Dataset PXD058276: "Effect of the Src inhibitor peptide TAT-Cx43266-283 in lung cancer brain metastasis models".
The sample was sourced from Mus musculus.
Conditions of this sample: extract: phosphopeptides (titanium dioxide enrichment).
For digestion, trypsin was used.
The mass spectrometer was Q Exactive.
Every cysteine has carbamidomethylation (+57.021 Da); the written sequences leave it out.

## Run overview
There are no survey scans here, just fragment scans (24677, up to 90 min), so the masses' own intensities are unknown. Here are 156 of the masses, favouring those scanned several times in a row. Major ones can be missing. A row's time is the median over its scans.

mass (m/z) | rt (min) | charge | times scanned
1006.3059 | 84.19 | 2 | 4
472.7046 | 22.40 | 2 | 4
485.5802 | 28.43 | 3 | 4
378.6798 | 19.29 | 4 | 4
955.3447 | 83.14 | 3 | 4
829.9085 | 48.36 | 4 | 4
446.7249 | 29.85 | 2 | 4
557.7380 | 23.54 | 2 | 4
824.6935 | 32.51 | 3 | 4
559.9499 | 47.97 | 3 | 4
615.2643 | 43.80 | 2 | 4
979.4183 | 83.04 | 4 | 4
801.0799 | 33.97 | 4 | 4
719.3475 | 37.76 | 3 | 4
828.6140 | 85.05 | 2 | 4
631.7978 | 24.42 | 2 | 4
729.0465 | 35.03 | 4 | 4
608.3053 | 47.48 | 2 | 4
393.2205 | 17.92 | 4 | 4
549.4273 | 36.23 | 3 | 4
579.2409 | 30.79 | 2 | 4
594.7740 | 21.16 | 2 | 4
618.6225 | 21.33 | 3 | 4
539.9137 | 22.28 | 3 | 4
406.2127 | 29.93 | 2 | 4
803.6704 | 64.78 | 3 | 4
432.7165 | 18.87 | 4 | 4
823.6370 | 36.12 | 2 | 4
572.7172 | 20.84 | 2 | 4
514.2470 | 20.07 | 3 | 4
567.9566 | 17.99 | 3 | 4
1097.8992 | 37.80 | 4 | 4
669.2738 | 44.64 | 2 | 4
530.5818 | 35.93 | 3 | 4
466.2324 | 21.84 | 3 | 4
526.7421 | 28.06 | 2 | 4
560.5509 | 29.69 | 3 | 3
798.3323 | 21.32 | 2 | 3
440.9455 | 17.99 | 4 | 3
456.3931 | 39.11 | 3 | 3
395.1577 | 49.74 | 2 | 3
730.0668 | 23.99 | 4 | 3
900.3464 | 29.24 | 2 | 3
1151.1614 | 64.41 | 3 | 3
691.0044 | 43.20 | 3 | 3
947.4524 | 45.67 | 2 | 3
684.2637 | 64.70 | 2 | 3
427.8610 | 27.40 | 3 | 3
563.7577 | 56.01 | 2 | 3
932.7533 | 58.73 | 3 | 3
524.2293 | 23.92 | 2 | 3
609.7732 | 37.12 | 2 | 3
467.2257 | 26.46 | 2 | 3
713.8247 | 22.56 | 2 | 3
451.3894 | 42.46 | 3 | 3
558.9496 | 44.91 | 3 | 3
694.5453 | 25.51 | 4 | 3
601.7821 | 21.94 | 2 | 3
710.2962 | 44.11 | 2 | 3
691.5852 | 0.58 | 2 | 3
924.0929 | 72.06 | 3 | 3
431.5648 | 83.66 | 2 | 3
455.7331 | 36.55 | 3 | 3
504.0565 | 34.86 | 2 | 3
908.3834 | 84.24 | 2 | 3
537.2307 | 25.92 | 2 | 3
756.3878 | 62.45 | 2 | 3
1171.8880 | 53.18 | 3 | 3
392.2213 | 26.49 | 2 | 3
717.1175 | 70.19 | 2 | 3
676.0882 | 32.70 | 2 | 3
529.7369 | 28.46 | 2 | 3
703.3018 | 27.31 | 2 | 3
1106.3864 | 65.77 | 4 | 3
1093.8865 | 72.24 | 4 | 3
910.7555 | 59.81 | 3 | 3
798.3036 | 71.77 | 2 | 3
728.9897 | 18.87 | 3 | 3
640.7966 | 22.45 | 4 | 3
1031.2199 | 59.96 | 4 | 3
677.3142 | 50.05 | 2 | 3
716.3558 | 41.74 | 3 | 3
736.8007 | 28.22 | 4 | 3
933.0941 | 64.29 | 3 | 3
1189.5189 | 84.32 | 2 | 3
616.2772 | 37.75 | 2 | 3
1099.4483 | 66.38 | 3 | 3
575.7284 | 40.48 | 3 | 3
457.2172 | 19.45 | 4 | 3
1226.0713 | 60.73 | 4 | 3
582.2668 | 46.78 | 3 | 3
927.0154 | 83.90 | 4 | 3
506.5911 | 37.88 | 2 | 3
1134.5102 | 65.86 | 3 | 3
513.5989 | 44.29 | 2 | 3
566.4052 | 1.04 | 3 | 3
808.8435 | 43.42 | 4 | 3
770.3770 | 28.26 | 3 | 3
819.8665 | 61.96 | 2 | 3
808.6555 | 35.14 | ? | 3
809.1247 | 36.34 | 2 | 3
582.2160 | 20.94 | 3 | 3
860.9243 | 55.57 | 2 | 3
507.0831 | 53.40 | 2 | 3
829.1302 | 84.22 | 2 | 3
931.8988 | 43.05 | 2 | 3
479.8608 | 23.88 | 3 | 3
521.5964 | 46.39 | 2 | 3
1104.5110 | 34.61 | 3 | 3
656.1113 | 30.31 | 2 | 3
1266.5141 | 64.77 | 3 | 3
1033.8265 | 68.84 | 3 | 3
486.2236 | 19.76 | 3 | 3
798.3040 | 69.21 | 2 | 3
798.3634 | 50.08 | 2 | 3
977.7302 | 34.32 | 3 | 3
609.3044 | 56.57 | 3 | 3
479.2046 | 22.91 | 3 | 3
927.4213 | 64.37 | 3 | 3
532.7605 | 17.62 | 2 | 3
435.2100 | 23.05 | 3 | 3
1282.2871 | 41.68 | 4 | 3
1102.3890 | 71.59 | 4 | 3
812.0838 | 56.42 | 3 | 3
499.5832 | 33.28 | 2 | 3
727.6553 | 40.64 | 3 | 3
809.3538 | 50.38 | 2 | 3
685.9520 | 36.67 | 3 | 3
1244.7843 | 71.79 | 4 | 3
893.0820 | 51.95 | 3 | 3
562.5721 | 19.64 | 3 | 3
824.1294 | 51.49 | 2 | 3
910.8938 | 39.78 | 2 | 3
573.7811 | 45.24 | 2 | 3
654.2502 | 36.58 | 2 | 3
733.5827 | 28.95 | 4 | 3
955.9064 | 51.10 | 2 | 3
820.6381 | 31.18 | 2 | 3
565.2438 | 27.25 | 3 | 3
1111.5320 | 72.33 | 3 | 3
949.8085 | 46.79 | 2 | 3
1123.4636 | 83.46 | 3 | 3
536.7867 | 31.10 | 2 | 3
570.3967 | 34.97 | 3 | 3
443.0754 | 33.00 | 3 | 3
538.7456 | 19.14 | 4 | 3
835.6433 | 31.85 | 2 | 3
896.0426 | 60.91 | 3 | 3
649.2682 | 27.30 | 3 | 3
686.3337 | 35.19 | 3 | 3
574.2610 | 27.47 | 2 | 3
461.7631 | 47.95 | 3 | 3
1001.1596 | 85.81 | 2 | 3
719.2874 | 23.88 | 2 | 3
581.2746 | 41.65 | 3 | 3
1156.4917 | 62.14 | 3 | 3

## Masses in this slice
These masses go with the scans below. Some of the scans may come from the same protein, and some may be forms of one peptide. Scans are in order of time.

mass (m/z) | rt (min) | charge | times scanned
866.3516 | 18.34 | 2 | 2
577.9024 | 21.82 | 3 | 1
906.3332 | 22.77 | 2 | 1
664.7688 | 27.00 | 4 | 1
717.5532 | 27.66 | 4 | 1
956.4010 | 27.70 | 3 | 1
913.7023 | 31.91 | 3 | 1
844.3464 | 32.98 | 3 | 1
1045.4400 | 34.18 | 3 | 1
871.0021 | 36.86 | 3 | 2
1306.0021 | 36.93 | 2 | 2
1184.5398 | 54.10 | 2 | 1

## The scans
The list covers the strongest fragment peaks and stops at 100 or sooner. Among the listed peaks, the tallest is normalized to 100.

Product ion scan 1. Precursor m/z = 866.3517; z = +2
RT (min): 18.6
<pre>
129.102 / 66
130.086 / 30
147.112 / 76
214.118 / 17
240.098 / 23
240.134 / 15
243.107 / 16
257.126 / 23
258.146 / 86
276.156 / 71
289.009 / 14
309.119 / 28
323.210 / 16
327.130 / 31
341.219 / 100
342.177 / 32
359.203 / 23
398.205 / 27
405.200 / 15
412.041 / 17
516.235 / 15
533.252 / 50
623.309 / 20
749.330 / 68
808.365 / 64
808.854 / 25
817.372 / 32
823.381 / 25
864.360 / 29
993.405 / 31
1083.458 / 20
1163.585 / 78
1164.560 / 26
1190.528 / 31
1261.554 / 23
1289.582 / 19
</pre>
Suggested sequence: ETNVS(+79.97)KEDTDQEEK, 0.98
Interpreted peaks:
129.102 y1-18
130.086 y1-17
147.112 y1
214.118 internal NV
258.146 y2-18
276.156 y2
327.130 b3-18
405.200 y3
516.235 y4-17
533.252 y4
749.330 y6
817.372 parent-98^2+
864.360 y7
993.405 y8
1190.528 y10-98
1289.582 y11-98

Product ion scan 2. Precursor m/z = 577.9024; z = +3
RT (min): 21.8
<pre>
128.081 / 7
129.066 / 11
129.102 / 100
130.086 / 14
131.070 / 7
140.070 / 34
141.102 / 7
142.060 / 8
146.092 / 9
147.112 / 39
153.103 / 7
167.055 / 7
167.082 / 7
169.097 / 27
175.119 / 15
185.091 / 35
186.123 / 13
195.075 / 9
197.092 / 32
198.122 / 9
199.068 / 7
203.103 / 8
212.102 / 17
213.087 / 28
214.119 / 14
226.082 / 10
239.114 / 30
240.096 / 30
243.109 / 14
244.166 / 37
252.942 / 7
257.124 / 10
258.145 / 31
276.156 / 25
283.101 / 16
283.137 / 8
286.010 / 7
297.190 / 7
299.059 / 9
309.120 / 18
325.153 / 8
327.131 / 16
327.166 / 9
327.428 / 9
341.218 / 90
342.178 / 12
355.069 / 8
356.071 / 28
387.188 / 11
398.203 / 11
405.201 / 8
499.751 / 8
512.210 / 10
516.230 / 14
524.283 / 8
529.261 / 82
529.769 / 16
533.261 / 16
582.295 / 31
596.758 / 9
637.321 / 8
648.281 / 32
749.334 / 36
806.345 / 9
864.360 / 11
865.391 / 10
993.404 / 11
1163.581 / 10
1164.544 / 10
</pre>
Same neutral mass as scan 1, in a different charge state, but 3 min later. Shared peaks include that scan's y1, y2, y3, y4, y6, y7 and y8.
Suggested sequence: ETNVS(+79.97)KEDTDQEEK, 0.70 or ET(+79.97)NVSKEDTDQEEK, 0.25
Interpreted peaks (first sequence):
129.102 y1-18
130.086 y1-17
147.112 y1
203.103 y3^2+
213.087 b2-18
258.145 y2-18
276.156 y2
327.131 b3-18
387.188 y3-18
405.201 y3
516.230 y4-17
533.261 y4
648.281 y5
749.334 y6
864.360 y7
993.404 y8

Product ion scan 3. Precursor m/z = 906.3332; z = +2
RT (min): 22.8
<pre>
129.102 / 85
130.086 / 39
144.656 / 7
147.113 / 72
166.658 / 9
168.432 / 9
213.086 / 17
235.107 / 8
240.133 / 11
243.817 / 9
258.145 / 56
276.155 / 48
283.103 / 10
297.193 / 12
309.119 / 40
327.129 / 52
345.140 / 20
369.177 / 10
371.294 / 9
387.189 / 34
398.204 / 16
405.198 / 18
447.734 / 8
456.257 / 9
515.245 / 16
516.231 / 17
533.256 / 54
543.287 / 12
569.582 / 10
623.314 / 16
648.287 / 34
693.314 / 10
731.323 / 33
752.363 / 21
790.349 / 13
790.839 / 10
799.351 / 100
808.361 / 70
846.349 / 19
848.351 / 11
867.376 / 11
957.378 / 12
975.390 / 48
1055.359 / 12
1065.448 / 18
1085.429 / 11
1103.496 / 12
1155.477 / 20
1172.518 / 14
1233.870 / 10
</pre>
Relative to scan 1, the neutral mass is about 79.96 Da heavier. The peaks in common include scan 1's y1, y2, y3 and y4.
Suggested sequence: ETNVS(+79.97)KEDT(+79.97)DQEEK, 0.98
Interpreted peaks:
129.102 y1-18
130.086 y1-17
147.113 y1
213.086 b2-18
258.145 y2-18
276.155 y2
327.129 b3-18
345.140 b3
387.189 y3-18
405.198 y3
515.245 y4-18
516.231 y4-17
533.256 y4
648.287 y5
731.323 y6-98
846.349 y7-98
975.390 y8-98
1055.359 y8-18

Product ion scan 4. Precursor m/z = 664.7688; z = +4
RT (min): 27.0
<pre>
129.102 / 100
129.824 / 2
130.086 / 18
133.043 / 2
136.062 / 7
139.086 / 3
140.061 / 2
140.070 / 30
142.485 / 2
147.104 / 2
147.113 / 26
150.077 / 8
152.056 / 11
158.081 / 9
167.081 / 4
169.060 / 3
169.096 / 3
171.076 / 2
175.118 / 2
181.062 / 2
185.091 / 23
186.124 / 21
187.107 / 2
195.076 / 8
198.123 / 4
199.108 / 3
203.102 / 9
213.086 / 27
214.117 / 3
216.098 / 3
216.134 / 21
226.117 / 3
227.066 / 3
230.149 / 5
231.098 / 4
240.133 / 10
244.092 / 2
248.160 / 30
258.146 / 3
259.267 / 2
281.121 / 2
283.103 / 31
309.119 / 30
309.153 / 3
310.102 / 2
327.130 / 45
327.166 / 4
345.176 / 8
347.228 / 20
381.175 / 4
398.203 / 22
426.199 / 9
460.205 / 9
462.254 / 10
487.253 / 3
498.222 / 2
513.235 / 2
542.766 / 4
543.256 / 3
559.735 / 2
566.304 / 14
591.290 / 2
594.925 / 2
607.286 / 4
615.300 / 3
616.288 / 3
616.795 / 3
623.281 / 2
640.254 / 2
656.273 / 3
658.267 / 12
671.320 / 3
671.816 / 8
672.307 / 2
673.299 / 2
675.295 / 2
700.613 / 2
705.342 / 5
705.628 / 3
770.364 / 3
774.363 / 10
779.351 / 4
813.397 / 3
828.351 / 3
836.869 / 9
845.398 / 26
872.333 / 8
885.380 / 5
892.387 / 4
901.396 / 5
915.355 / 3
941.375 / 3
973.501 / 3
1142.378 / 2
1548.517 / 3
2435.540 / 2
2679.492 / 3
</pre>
Suggested sequence: ETNVSKEDT(+79.97)DQEEKAS(+79.97)NEDVTK, 0.60 or ETNVS(+79.97)KEDTDQEEKAS(+79.97)NEDVTK, 0.35
Interpreted peaks (first sequence):
129.102 y1-18
130.086 y1-17
147.113 y1
203.102 a2
213.086 b2-18
230.149 y2-18
231.098 b2
248.160 y2
327.130 b3-18
327.166 internal SKE-18
345.176 internal SKE
347.228 y3
426.199 b4-18
460.205 internal SKED
462.254 y4
487.253 y9-98^2+
513.235 b5-18
591.290 y5
616.288 y11-98^2+
616.795 y11-98^2+ isotope
656.273 y11-18^2+
705.342 y6
770.364 b7-18
774.363 y7-98
828.351 y14-98^2+
845.398 y8-98
872.333 y7
973.501 y9-98

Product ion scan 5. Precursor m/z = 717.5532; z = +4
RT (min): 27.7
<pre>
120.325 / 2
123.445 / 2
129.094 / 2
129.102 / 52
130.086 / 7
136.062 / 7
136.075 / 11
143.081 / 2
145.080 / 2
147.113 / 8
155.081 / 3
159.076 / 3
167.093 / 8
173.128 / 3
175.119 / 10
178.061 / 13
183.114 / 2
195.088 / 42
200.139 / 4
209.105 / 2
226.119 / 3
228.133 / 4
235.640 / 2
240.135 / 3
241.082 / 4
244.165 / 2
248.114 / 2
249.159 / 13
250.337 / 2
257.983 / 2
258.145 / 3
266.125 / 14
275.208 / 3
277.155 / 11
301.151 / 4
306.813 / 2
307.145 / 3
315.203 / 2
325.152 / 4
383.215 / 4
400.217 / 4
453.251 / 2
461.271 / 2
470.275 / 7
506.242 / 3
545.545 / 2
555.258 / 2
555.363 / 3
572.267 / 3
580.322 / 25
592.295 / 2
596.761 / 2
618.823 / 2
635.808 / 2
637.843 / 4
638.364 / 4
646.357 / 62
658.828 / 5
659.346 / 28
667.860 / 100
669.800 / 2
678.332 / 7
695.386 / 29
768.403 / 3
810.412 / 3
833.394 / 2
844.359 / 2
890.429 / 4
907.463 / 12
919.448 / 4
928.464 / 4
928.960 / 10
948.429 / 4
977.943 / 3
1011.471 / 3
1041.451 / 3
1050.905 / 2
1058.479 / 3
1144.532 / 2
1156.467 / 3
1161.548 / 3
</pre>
Suggested sequence: KNLAKPGVTS(+79.97)TSDS(+79.97)EDEDDQEGEKK, 0.15 or KNLAKPGVTS(+79.97)TS(+79.97)DSEDEDDQEGEKK, 0.15 or KNLAKPGVTSTS(+79.97)DS(+79.97)EDEDDQEGEKK, 0.15 or KNLAKPGVT(+79.97)STSDS(+79.97)EDEDDQEGEKK, 0.10
Interpreted peaks (first sequence):
129.102 y1-18
130.086 y1-17
147.113 y1
226.119 b2-17
275.208 y2
461.271 y4
555.363 b5
596.761 y10^2+
833.394 y7
948.429 y8

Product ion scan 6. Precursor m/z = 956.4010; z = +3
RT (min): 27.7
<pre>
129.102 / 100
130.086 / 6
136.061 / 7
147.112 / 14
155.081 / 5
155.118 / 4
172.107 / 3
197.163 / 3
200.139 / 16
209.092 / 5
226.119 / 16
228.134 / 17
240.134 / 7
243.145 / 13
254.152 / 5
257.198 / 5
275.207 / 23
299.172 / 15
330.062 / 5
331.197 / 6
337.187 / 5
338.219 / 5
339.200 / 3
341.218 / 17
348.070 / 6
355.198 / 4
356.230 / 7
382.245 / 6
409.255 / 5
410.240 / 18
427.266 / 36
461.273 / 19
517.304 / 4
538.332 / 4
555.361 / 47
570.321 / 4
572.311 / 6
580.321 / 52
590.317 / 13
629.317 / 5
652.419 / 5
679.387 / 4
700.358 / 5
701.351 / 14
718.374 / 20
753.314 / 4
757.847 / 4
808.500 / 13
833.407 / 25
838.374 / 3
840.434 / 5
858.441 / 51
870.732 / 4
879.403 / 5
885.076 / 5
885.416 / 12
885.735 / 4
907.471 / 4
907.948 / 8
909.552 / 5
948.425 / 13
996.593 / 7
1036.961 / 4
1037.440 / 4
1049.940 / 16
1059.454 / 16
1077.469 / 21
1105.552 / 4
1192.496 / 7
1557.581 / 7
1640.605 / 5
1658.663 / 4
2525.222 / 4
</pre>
Suggested sequence: KNLAKPGVTSTS(+79.97)DS(+79.97)EDEDDQEGEKK, 0.35 or KNLAKPGVTST(+79.97)S(+79.97)DSEDEDDQEGEKK, 0.15 or KNLAKPGVTST(+79.97)SDS(+79.97)EDEDDQEGEKK, 0.15 or KNLAKPGVTS(+79.97)TS(+79.97)DSEDEDDQEGEKK, 0.10
Interpreted peaks (first sequence):
129.102 y1-18
130.086 y1-17
147.112 y1
155.081 internal PG
200.139 internal AK
226.119 b2-17
228.134 internal NL
243.145 b2
254.152 internal PGV
257.198 y2-18
275.207 y2
299.172 internal NLA
338.219 b3-18
339.200 b3-17
355.198 internal PGVT
356.230 b3
382.245 internal KPGV
409.255 b4-18
410.240 b4-17
427.266 b4
461.273 y4
538.332 b5-17
555.361 b5
572.311 y5-18
590.317 y5
652.419 b6
700.358 y6-18
701.351 y6-17
718.374 y6
808.500 b8
833.407 y7
909.552 b9
948.425 y8
996.593 b10
1059.454 y9-18
1077.469 y9
1192.496 y10
1658.663 b15-17

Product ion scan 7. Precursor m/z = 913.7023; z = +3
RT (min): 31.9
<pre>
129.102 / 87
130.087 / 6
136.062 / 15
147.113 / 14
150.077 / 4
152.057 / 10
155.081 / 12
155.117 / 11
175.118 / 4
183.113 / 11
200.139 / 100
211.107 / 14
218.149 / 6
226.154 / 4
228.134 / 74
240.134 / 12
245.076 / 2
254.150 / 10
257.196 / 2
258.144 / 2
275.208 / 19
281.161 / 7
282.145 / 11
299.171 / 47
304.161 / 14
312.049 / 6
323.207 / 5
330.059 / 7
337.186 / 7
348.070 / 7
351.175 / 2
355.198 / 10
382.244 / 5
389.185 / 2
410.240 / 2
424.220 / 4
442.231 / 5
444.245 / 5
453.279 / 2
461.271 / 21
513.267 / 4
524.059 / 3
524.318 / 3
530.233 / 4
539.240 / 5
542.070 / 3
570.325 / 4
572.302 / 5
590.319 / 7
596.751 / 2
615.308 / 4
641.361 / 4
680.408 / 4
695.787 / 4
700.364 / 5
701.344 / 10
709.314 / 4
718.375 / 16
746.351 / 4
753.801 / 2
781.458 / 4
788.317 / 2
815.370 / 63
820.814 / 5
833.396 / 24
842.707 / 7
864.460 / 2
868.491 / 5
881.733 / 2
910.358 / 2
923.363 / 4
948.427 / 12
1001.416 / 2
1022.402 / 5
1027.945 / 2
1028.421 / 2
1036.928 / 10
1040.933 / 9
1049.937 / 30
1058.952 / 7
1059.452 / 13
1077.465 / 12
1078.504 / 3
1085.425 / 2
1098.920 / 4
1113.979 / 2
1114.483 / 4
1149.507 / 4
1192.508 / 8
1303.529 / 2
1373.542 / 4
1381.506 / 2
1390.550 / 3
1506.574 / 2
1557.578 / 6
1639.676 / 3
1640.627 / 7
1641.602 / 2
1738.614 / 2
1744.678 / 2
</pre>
Suggested sequence: NLAKPGVTSTS(+79.97)DS(+79.97)EDEDDQEGEKK, 0.55 or NLAKPGVTST(+79.97)SDS(+79.97)EDEDDQEGEKK, 0.25 or NLAKPGVTS(+79.97)TSDS(+79.97)EDEDDQEGEKK, 0.10
Interpreted peaks (first sequence):
129.102 y1-18
130.087 y1-17
147.113 y1
155.081 internal PG
200.139 a2
211.107 b2-17
226.154 internal KP
228.134 b2
240.134 internal EK-18
245.076 internal ED
254.150 b5-17^2+
257.196 y2-18
258.144 internal EK
275.208 y2
281.161 b3-18
282.145 b3-17
299.171 b3
351.175 y6-17^2+
355.198 internal PGVT
382.244 internal KPGV
410.240 b4-17
442.231 internal PGVTS
444.245 y4-17
461.271 y4
524.318 b5
530.233 y9-18^2+
539.240 y9^2+
572.302 y5-18
590.319 y5
596.751 y10^2+
680.408 b7
695.787 y12-98^2+
700.364 y6-18
701.344 y6-17
718.375 y6
781.458 b8
833.396 y7
868.491 b9
948.427 y8
1059.452 y9-18
1077.465 y9
1192.508 y10
1303.529 y11-18
1390.550 y12-98

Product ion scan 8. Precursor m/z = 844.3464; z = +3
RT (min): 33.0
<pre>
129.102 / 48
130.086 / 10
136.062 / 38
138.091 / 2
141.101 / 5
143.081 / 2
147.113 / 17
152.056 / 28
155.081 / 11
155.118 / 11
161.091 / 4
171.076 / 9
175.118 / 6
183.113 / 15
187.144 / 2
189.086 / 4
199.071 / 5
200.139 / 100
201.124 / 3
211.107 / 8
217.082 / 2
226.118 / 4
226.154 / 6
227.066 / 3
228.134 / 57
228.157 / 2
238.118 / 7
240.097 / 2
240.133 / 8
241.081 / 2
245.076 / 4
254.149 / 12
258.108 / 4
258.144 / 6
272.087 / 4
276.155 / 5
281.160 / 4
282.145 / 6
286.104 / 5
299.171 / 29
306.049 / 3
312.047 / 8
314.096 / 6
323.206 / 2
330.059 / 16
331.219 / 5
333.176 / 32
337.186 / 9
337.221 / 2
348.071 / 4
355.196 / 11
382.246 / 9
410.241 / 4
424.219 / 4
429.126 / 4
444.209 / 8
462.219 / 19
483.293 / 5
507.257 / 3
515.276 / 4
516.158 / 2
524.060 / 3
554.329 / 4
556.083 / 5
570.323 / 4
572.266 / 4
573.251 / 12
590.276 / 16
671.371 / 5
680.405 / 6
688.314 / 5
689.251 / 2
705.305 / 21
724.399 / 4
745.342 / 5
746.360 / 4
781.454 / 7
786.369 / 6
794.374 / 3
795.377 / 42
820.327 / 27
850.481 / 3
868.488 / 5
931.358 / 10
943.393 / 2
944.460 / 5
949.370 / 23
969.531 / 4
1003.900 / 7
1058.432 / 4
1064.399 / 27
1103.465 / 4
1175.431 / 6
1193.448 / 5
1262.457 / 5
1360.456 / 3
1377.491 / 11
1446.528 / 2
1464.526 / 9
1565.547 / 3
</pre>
Suggested sequence: NLAKPGVTSTSDS(+79.97)EDEDDQEGEK, 0.90 or NLAKPGVTSTS(+79.97)DSEDEDDQEGEK, 0.10
Interpreted peaks (first sequence):
129.102 y1-18
130.086 y1-17
147.113 y1
155.081 internal PG
161.091 internal TS-28
171.076 internal TS-18
183.113 internal VT-18
189.086 internal TS
200.139 a2
201.124 internal VT
211.107 b2-17
217.082 internal ED-28
226.154 internal KP
227.066 internal ED-18
228.134 b2
240.097 internal QE-18
245.076 internal ED
254.149 b5-17^2+
258.108 internal QE
258.144 y2-18
276.155 y2
281.160 b3-18
282.145 b3-17
299.171 b3
333.176 y3
355.196 internal PGVT
382.246 internal KPGV
410.241 b4-17
444.209 y4-18
462.219 y4
572.266 y5-18
573.251 y5-17
590.276 y5
680.405 b7
689.251 y12-98^2+
705.305 y6
781.454 b8
820.327 y7
850.481 b9-18
868.488 b9
931.358 y8-18
949.370 y8
969.531 b10
1003.900 y19-98^2+
1064.399 y9
1103.465 y21-98^2+
1175.431 y10-18
1193.448 y10
1262.457 y11-98
1377.491 y12-98
1464.526 y13-98

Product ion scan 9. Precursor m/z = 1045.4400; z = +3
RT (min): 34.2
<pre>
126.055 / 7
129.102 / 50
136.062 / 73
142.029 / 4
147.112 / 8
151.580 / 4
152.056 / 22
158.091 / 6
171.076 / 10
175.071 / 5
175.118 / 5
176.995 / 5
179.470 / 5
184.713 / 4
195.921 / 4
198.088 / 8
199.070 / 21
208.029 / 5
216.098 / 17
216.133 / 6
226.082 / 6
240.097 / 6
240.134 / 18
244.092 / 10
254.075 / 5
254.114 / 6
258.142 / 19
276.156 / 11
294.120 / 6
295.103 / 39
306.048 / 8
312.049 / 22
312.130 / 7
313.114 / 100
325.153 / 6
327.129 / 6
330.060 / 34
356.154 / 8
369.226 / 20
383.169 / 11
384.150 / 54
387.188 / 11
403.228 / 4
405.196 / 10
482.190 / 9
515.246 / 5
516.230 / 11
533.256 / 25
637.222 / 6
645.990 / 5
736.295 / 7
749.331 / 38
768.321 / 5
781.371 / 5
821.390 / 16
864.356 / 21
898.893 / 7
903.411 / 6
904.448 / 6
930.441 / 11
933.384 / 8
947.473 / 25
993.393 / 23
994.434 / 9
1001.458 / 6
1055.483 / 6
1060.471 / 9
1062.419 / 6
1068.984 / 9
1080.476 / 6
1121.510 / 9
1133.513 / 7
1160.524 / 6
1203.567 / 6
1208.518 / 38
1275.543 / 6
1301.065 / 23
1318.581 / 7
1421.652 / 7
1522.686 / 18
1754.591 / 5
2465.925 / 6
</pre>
Against scan 3, this peptide measures about 1322.65 Da heavier. Recurring here: scan 3's y1, y2, y3 and y4.
Suggested sequence: QSNASS(+79.97)DVEVEEKETNVSKEDTDQEEK, 0.65 or QSNAS(+79.97)SDVEVEEKETNVSKEDTDQEEK, 0.35
Interpreted peaks (first sequence):
129.102 y1-18
147.112 y1
198.088 b2-18
199.070 b2-17
216.098 b2
216.133 internal SK
244.092 internal DQ
258.142 y2-18
276.156 y2
312.130 b3-18
313.114 b3-17
383.169 b4-18
384.150 b4-17
387.188 y3-18
405.196 y3
515.246 y4-18
516.230 y4-17
533.256 y4
749.331 y6
864.356 y7
993.393 y8
1060.471 y18-17^2+
1068.984 y18^2+
1121.510 y9
1133.513 y19^2+
1208.518 y10
1318.581 y23-98^2+
1421.652 y12
1522.686 y13

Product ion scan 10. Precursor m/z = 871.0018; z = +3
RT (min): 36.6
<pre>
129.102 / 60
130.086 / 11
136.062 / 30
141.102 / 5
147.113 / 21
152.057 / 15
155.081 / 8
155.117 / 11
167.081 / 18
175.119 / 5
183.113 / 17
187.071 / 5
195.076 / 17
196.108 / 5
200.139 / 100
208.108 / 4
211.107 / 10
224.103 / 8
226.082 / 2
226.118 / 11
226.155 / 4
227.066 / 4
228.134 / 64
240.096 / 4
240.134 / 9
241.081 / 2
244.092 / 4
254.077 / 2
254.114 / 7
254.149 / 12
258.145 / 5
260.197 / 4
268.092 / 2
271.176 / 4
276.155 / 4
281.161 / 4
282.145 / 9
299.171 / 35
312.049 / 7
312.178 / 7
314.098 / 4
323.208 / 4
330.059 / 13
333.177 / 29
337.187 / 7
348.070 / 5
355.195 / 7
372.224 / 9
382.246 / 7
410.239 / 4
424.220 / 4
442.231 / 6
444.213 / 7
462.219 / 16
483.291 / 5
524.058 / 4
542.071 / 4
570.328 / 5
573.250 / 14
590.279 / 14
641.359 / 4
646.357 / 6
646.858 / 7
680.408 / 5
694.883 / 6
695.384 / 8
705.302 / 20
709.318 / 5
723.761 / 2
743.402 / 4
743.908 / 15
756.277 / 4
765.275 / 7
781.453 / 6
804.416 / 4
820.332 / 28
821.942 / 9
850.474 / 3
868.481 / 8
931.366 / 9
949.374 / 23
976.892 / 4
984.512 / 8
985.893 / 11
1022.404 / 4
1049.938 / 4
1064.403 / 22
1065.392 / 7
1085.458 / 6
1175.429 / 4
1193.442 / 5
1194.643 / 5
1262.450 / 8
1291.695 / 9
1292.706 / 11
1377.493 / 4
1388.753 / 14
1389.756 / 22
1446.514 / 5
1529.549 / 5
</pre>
Suggested sequence: NLAKPGVTSTS(+79.97)DS(+79.97)EDEDDQEGEK, 0.45 or NLAKPGVTST(+79.97)SDS(+79.97)EDEDDQEGEK, 0.25 or NLAKPGVTS(+79.97)TSDS(+79.97)EDEDDQEGEK, 0.10 or NLAKPGVTST(+79.97)S(+79.97)DSEDEDDQEGEK, 0.10
Interpreted peaks (first sequence):
129.102 y1-18
130.086 y1-17
147.113 y1
155.081 internal PG
187.071 internal EG
200.139 a2
211.107 b2-17
226.155 internal KP
228.134 b2
244.092 internal DQ
254.149 b5-17^2+
258.145 y2-18
271.176 a3
276.155 y2
281.161 b3-18
282.145 b3-17
299.171 b3
333.177 y3
355.195 internal PGVT
382.246 internal KPGV
410.239 b4-17
442.231 internal PGVTS
444.213 y4-18
462.219 y4
573.250 y5-17
590.279 y5
680.408 b7
705.302 y6
781.453 b8
820.332 y7
850.474 b9-18
868.481 b9
931.366 y8-18
949.374 y8
1064.403 y9
1175.429 y10-18
1193.442 y10
1377.493 y12-98

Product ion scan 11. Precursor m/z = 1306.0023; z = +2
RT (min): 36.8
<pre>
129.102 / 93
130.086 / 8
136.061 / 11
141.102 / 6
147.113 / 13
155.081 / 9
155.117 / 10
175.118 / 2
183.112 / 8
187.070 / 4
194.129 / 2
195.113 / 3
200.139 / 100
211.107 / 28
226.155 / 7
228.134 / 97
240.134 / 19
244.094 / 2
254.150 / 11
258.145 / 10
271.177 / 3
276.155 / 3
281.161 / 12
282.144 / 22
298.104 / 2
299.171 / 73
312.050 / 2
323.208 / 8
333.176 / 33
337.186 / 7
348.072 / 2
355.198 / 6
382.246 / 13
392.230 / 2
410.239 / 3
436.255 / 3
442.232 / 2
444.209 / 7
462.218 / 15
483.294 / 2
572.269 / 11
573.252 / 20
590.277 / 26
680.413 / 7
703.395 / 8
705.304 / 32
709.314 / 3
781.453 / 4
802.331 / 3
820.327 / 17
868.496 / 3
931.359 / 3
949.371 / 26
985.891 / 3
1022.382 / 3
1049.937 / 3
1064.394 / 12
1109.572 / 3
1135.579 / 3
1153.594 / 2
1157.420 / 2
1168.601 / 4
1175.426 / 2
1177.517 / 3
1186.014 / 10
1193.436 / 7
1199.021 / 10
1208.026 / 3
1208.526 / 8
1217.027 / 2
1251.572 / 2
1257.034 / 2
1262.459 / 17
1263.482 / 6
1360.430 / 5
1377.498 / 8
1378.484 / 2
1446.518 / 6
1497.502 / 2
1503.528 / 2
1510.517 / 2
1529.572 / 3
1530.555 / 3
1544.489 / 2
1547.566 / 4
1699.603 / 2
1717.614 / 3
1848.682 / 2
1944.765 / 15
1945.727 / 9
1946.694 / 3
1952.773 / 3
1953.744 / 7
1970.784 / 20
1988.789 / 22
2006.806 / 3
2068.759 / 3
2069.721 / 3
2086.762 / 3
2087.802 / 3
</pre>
Compared with scan 8, the neutral mass is about 79.97 Da heavier. Shared peaks include scan 8's y3, y4, y5, y6, y7, y8, y9 and y10.
Suggested sequence: NLAKPGVTSTS(+79.97)DS(+79.97)EDEDDQEGEK, 0.70 or NLAKPGVTST(+79.97)SDS(+79.97)EDEDDQEGEK, 0.20 or NLAKPGVTS(+79.97)TSDS(+79.97)EDEDDQEGEK, 0.05
Interpreted peaks (first sequence):
129.102 y1-18
130.086 y1-17
147.113 y1
155.081 internal PG
187.070 internal EG
200.139 a2
211.107 b2-17
226.155 internal KP
228.134 b2
244.094 internal DQ
254.150 internal PGV
258.145 y2-18
271.177 a3
276.155 y2
281.161 b3-18
282.144 b3-17
299.171 b3
333.176 y3
355.198 internal PGVT
382.246 internal KPGV
410.239 b4-17
442.232 internal PGVTS
444.209 y4-18
462.218 y4
572.269 y5-18
573.252 y5-17
590.277 y5
680.413 b7
705.304 y6
781.453 b8
802.331 y7-18
820.327 y7
868.496 b9
931.359 y8-18
949.371 y8
1064.394 y9
1153.594 b12-98
1175.426 y10-18
1193.436 y10
1251.572 b12
1262.459 y11-98
1360.430 y11
1377.498 y12-98
1529.572 b14-18
1530.555 b14-17
1544.489 y13-98
2086.762 y19-98

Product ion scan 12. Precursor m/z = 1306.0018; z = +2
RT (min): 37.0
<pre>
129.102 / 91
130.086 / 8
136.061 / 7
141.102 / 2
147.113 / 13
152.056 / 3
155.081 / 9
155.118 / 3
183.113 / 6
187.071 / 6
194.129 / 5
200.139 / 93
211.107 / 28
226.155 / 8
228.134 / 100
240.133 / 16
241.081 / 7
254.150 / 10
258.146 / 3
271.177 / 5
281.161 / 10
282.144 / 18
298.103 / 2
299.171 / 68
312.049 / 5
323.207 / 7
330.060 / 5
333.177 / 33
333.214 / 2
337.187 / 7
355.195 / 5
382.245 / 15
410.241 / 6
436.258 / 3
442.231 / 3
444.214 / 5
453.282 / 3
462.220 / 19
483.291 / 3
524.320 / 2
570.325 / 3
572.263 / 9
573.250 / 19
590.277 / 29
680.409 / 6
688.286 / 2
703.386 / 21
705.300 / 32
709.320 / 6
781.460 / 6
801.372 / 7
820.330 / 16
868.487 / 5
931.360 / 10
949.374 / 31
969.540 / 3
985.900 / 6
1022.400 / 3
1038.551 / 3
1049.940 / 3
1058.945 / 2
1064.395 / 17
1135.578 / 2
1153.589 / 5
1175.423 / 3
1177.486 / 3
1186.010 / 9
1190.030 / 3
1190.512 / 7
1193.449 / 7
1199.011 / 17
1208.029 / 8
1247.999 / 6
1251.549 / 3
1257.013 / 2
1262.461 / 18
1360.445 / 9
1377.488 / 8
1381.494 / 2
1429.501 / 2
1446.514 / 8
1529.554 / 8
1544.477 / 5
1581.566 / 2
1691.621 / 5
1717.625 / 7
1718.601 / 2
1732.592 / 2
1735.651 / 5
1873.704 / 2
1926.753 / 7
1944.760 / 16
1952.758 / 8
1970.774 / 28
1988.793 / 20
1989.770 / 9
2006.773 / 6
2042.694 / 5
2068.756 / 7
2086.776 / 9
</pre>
Compared with scan 8, this peptide measures about 79.97 Da heavier. The peaks in common include scan 8's y3, y4, y5, y6, y7, y8, y9 and y10.
Suggested sequence: NLAKPGVTSTS(+79.97)DS(+79.97)EDEDDQEGEK, 0.95
Interpreted peaks:
129.102 y1-18
130.086 y1-17
147.113 y1
155.081 internal PG
187.071 internal EG
200.139 a2
211.107 b2-17
226.155 internal KP
228.134 b2
254.150 internal PGV
258.146 y2-18
271.177 a3
281.161 b3-18
282.144 b3-17
299.171 b3
333.177 y3
355.195 internal PGVT
382.245 internal KPGV
410.241 b4-17
442.231 internal PGVTS
444.214 y4-18
462.220 y4
524.320 b5
572.263 y5-18
573.250 y5-17
590.277 y5
680.409 b7
688.286 y6-17
705.300 y6
781.460 b8
820.330 y7
868.487 b9
931.360 y8-18
949.374 y8
969.540 b10
1038.551 b11-98
1064.395 y9
1153.589 b12-98
1175.423 y10-18
1193.449 y10
1251.549 b12
1257.013 parent-98^2+
1262.461 y11-98
1360.445 y11
1377.488 y12-98
1544.477 y13-98
1732.592 y15-98
2086.776 y19-98

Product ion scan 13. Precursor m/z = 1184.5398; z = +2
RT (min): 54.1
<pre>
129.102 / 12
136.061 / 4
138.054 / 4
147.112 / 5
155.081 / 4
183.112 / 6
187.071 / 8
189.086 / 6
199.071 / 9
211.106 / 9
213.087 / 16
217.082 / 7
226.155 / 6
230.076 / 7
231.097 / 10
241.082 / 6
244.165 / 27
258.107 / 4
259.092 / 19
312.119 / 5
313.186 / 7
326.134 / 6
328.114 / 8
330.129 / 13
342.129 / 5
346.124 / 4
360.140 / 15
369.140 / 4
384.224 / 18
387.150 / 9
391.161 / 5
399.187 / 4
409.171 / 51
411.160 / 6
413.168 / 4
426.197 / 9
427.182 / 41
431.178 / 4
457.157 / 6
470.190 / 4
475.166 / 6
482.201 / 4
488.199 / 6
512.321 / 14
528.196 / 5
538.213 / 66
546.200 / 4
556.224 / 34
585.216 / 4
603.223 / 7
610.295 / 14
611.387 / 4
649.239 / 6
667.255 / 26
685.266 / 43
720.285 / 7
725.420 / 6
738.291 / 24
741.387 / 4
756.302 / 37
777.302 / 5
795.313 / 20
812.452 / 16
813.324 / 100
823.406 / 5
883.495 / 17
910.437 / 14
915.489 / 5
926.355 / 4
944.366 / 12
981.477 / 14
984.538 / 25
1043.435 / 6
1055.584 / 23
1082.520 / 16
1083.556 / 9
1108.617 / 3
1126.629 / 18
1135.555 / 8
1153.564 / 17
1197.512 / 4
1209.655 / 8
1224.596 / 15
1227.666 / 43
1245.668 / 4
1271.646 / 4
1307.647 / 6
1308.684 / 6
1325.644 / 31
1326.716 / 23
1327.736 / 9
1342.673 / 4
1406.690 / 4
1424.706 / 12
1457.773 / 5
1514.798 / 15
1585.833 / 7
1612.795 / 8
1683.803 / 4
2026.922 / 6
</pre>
Suggested sequence: (-17.03)-QVDTEEAGMVTAATASNVKAS(+79.97)PK, 0.99
Interpreted peaks:
129.102 y1-18
147.112 y1
183.112 a2
189.086 internal DT-28
199.071 internal DT-18
211.106 b2
213.087 internal TE-18
217.082 internal DT
226.155 y2-18
231.097 internal TE
241.082 internal EE-18
244.165 y2
258.107 internal EAG
259.092 internal EE
312.119 internal EEA-18
313.186 y3-98
326.134 b3
328.114 internal DTE-18
330.129 internal EEA
342.129 internal TEE-18
346.124 internal DTE
360.140 internal TEE
384.224 y4-98
387.150 internal EEAG
399.187 a4
409.171 b4-18
411.160 y3
427.182 b4
431.178 internal TEEA
475.166 internal DTEE
482.201 y4
512.321 y5-98
538.213 b5-18
556.224 b5
610.295 y5
611.387 y6-98
667.255 b6-18
685.266 b6
738.291 b7-18
756.302 b7
795.313 b8-18
813.324 b8
823.406 y7
883.495 y9-98
910.437 y8
926.355 b9-18
944.366 b9
981.477 y9
984.538 y10-98
1043.435 b10
1055.584 y11-98
1082.520 y10
1126.629 y12-98
1135.555 parent-98^2+
1153.564 y11
1197.512 b12-18
1224.596 y12
1227.666 y13-98
1325.644 y13
1406.690 y14-18
1424.706 y14
1457.773 y15-98
1514.798 y16-98
1585.833 y17-98
1683.803 y17
2026.922 b21-98

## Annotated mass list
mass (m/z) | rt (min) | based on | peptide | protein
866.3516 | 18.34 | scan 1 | ETNVS(+79.97)KEDTDQEEK | Psip1
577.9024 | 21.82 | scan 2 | ETNVS(+79.97)KEDTDQEEK (site uncertain) | Psip1
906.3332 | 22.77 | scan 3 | ETNVS(+79.97)KEDT(+79.97)DQEEK | Psip1
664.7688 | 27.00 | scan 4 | ETNVSKEDT(+79.97)DQEEKAS(+79.97)NEDVTK (site uncertain) | Psip1
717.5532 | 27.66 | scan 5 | KNLAKPGVTS(+79.97)TSDS(+79.97)EDEDDQEGEKK (only a guess) | Psip1, if the peptide is right
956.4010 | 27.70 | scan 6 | KNLAKPGVTSTS(+79.97)DS(+79.97)EDEDDQEGEKK (site uncertain) | Psip1
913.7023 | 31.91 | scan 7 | NLAKPGVTSTS(+79.97)DS(+79.97)EDEDDQEGEKK (site uncertain) | Psip1
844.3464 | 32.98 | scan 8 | NLAKPGVTSTSDS(+79.97)EDEDDQEGEK (site uncertain) | Psip1
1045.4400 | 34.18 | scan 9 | QSNASS(+79.97)DVEVEEKETNVSKEDTDQEEK (site uncertain) | Psip1
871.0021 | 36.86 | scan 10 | NLAKPGVTSTS(+79.97)DS(+79.97)EDEDDQEGEK (site uncertain) | Psip1
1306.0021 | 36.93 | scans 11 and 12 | NLAKPGVTSTS(+79.97)DS(+79.97)EDEDDQEGEK | Psip1
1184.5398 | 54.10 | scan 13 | (-17.03)-QVDTEEAGMVTAATASNVKAS(+79.97)PK | Psip1

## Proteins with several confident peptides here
- Scans 1, 2, 3, 4, 6, 7, 8, 9, 10, 11, 12 and 13: 7 peptides of PC4 and SFRS1-interacting protein (Psip1, Q99JF8). These scans cover residues 101-135, 156-178 and 261-285 of its 528 residues. Scan 5 may belong here too.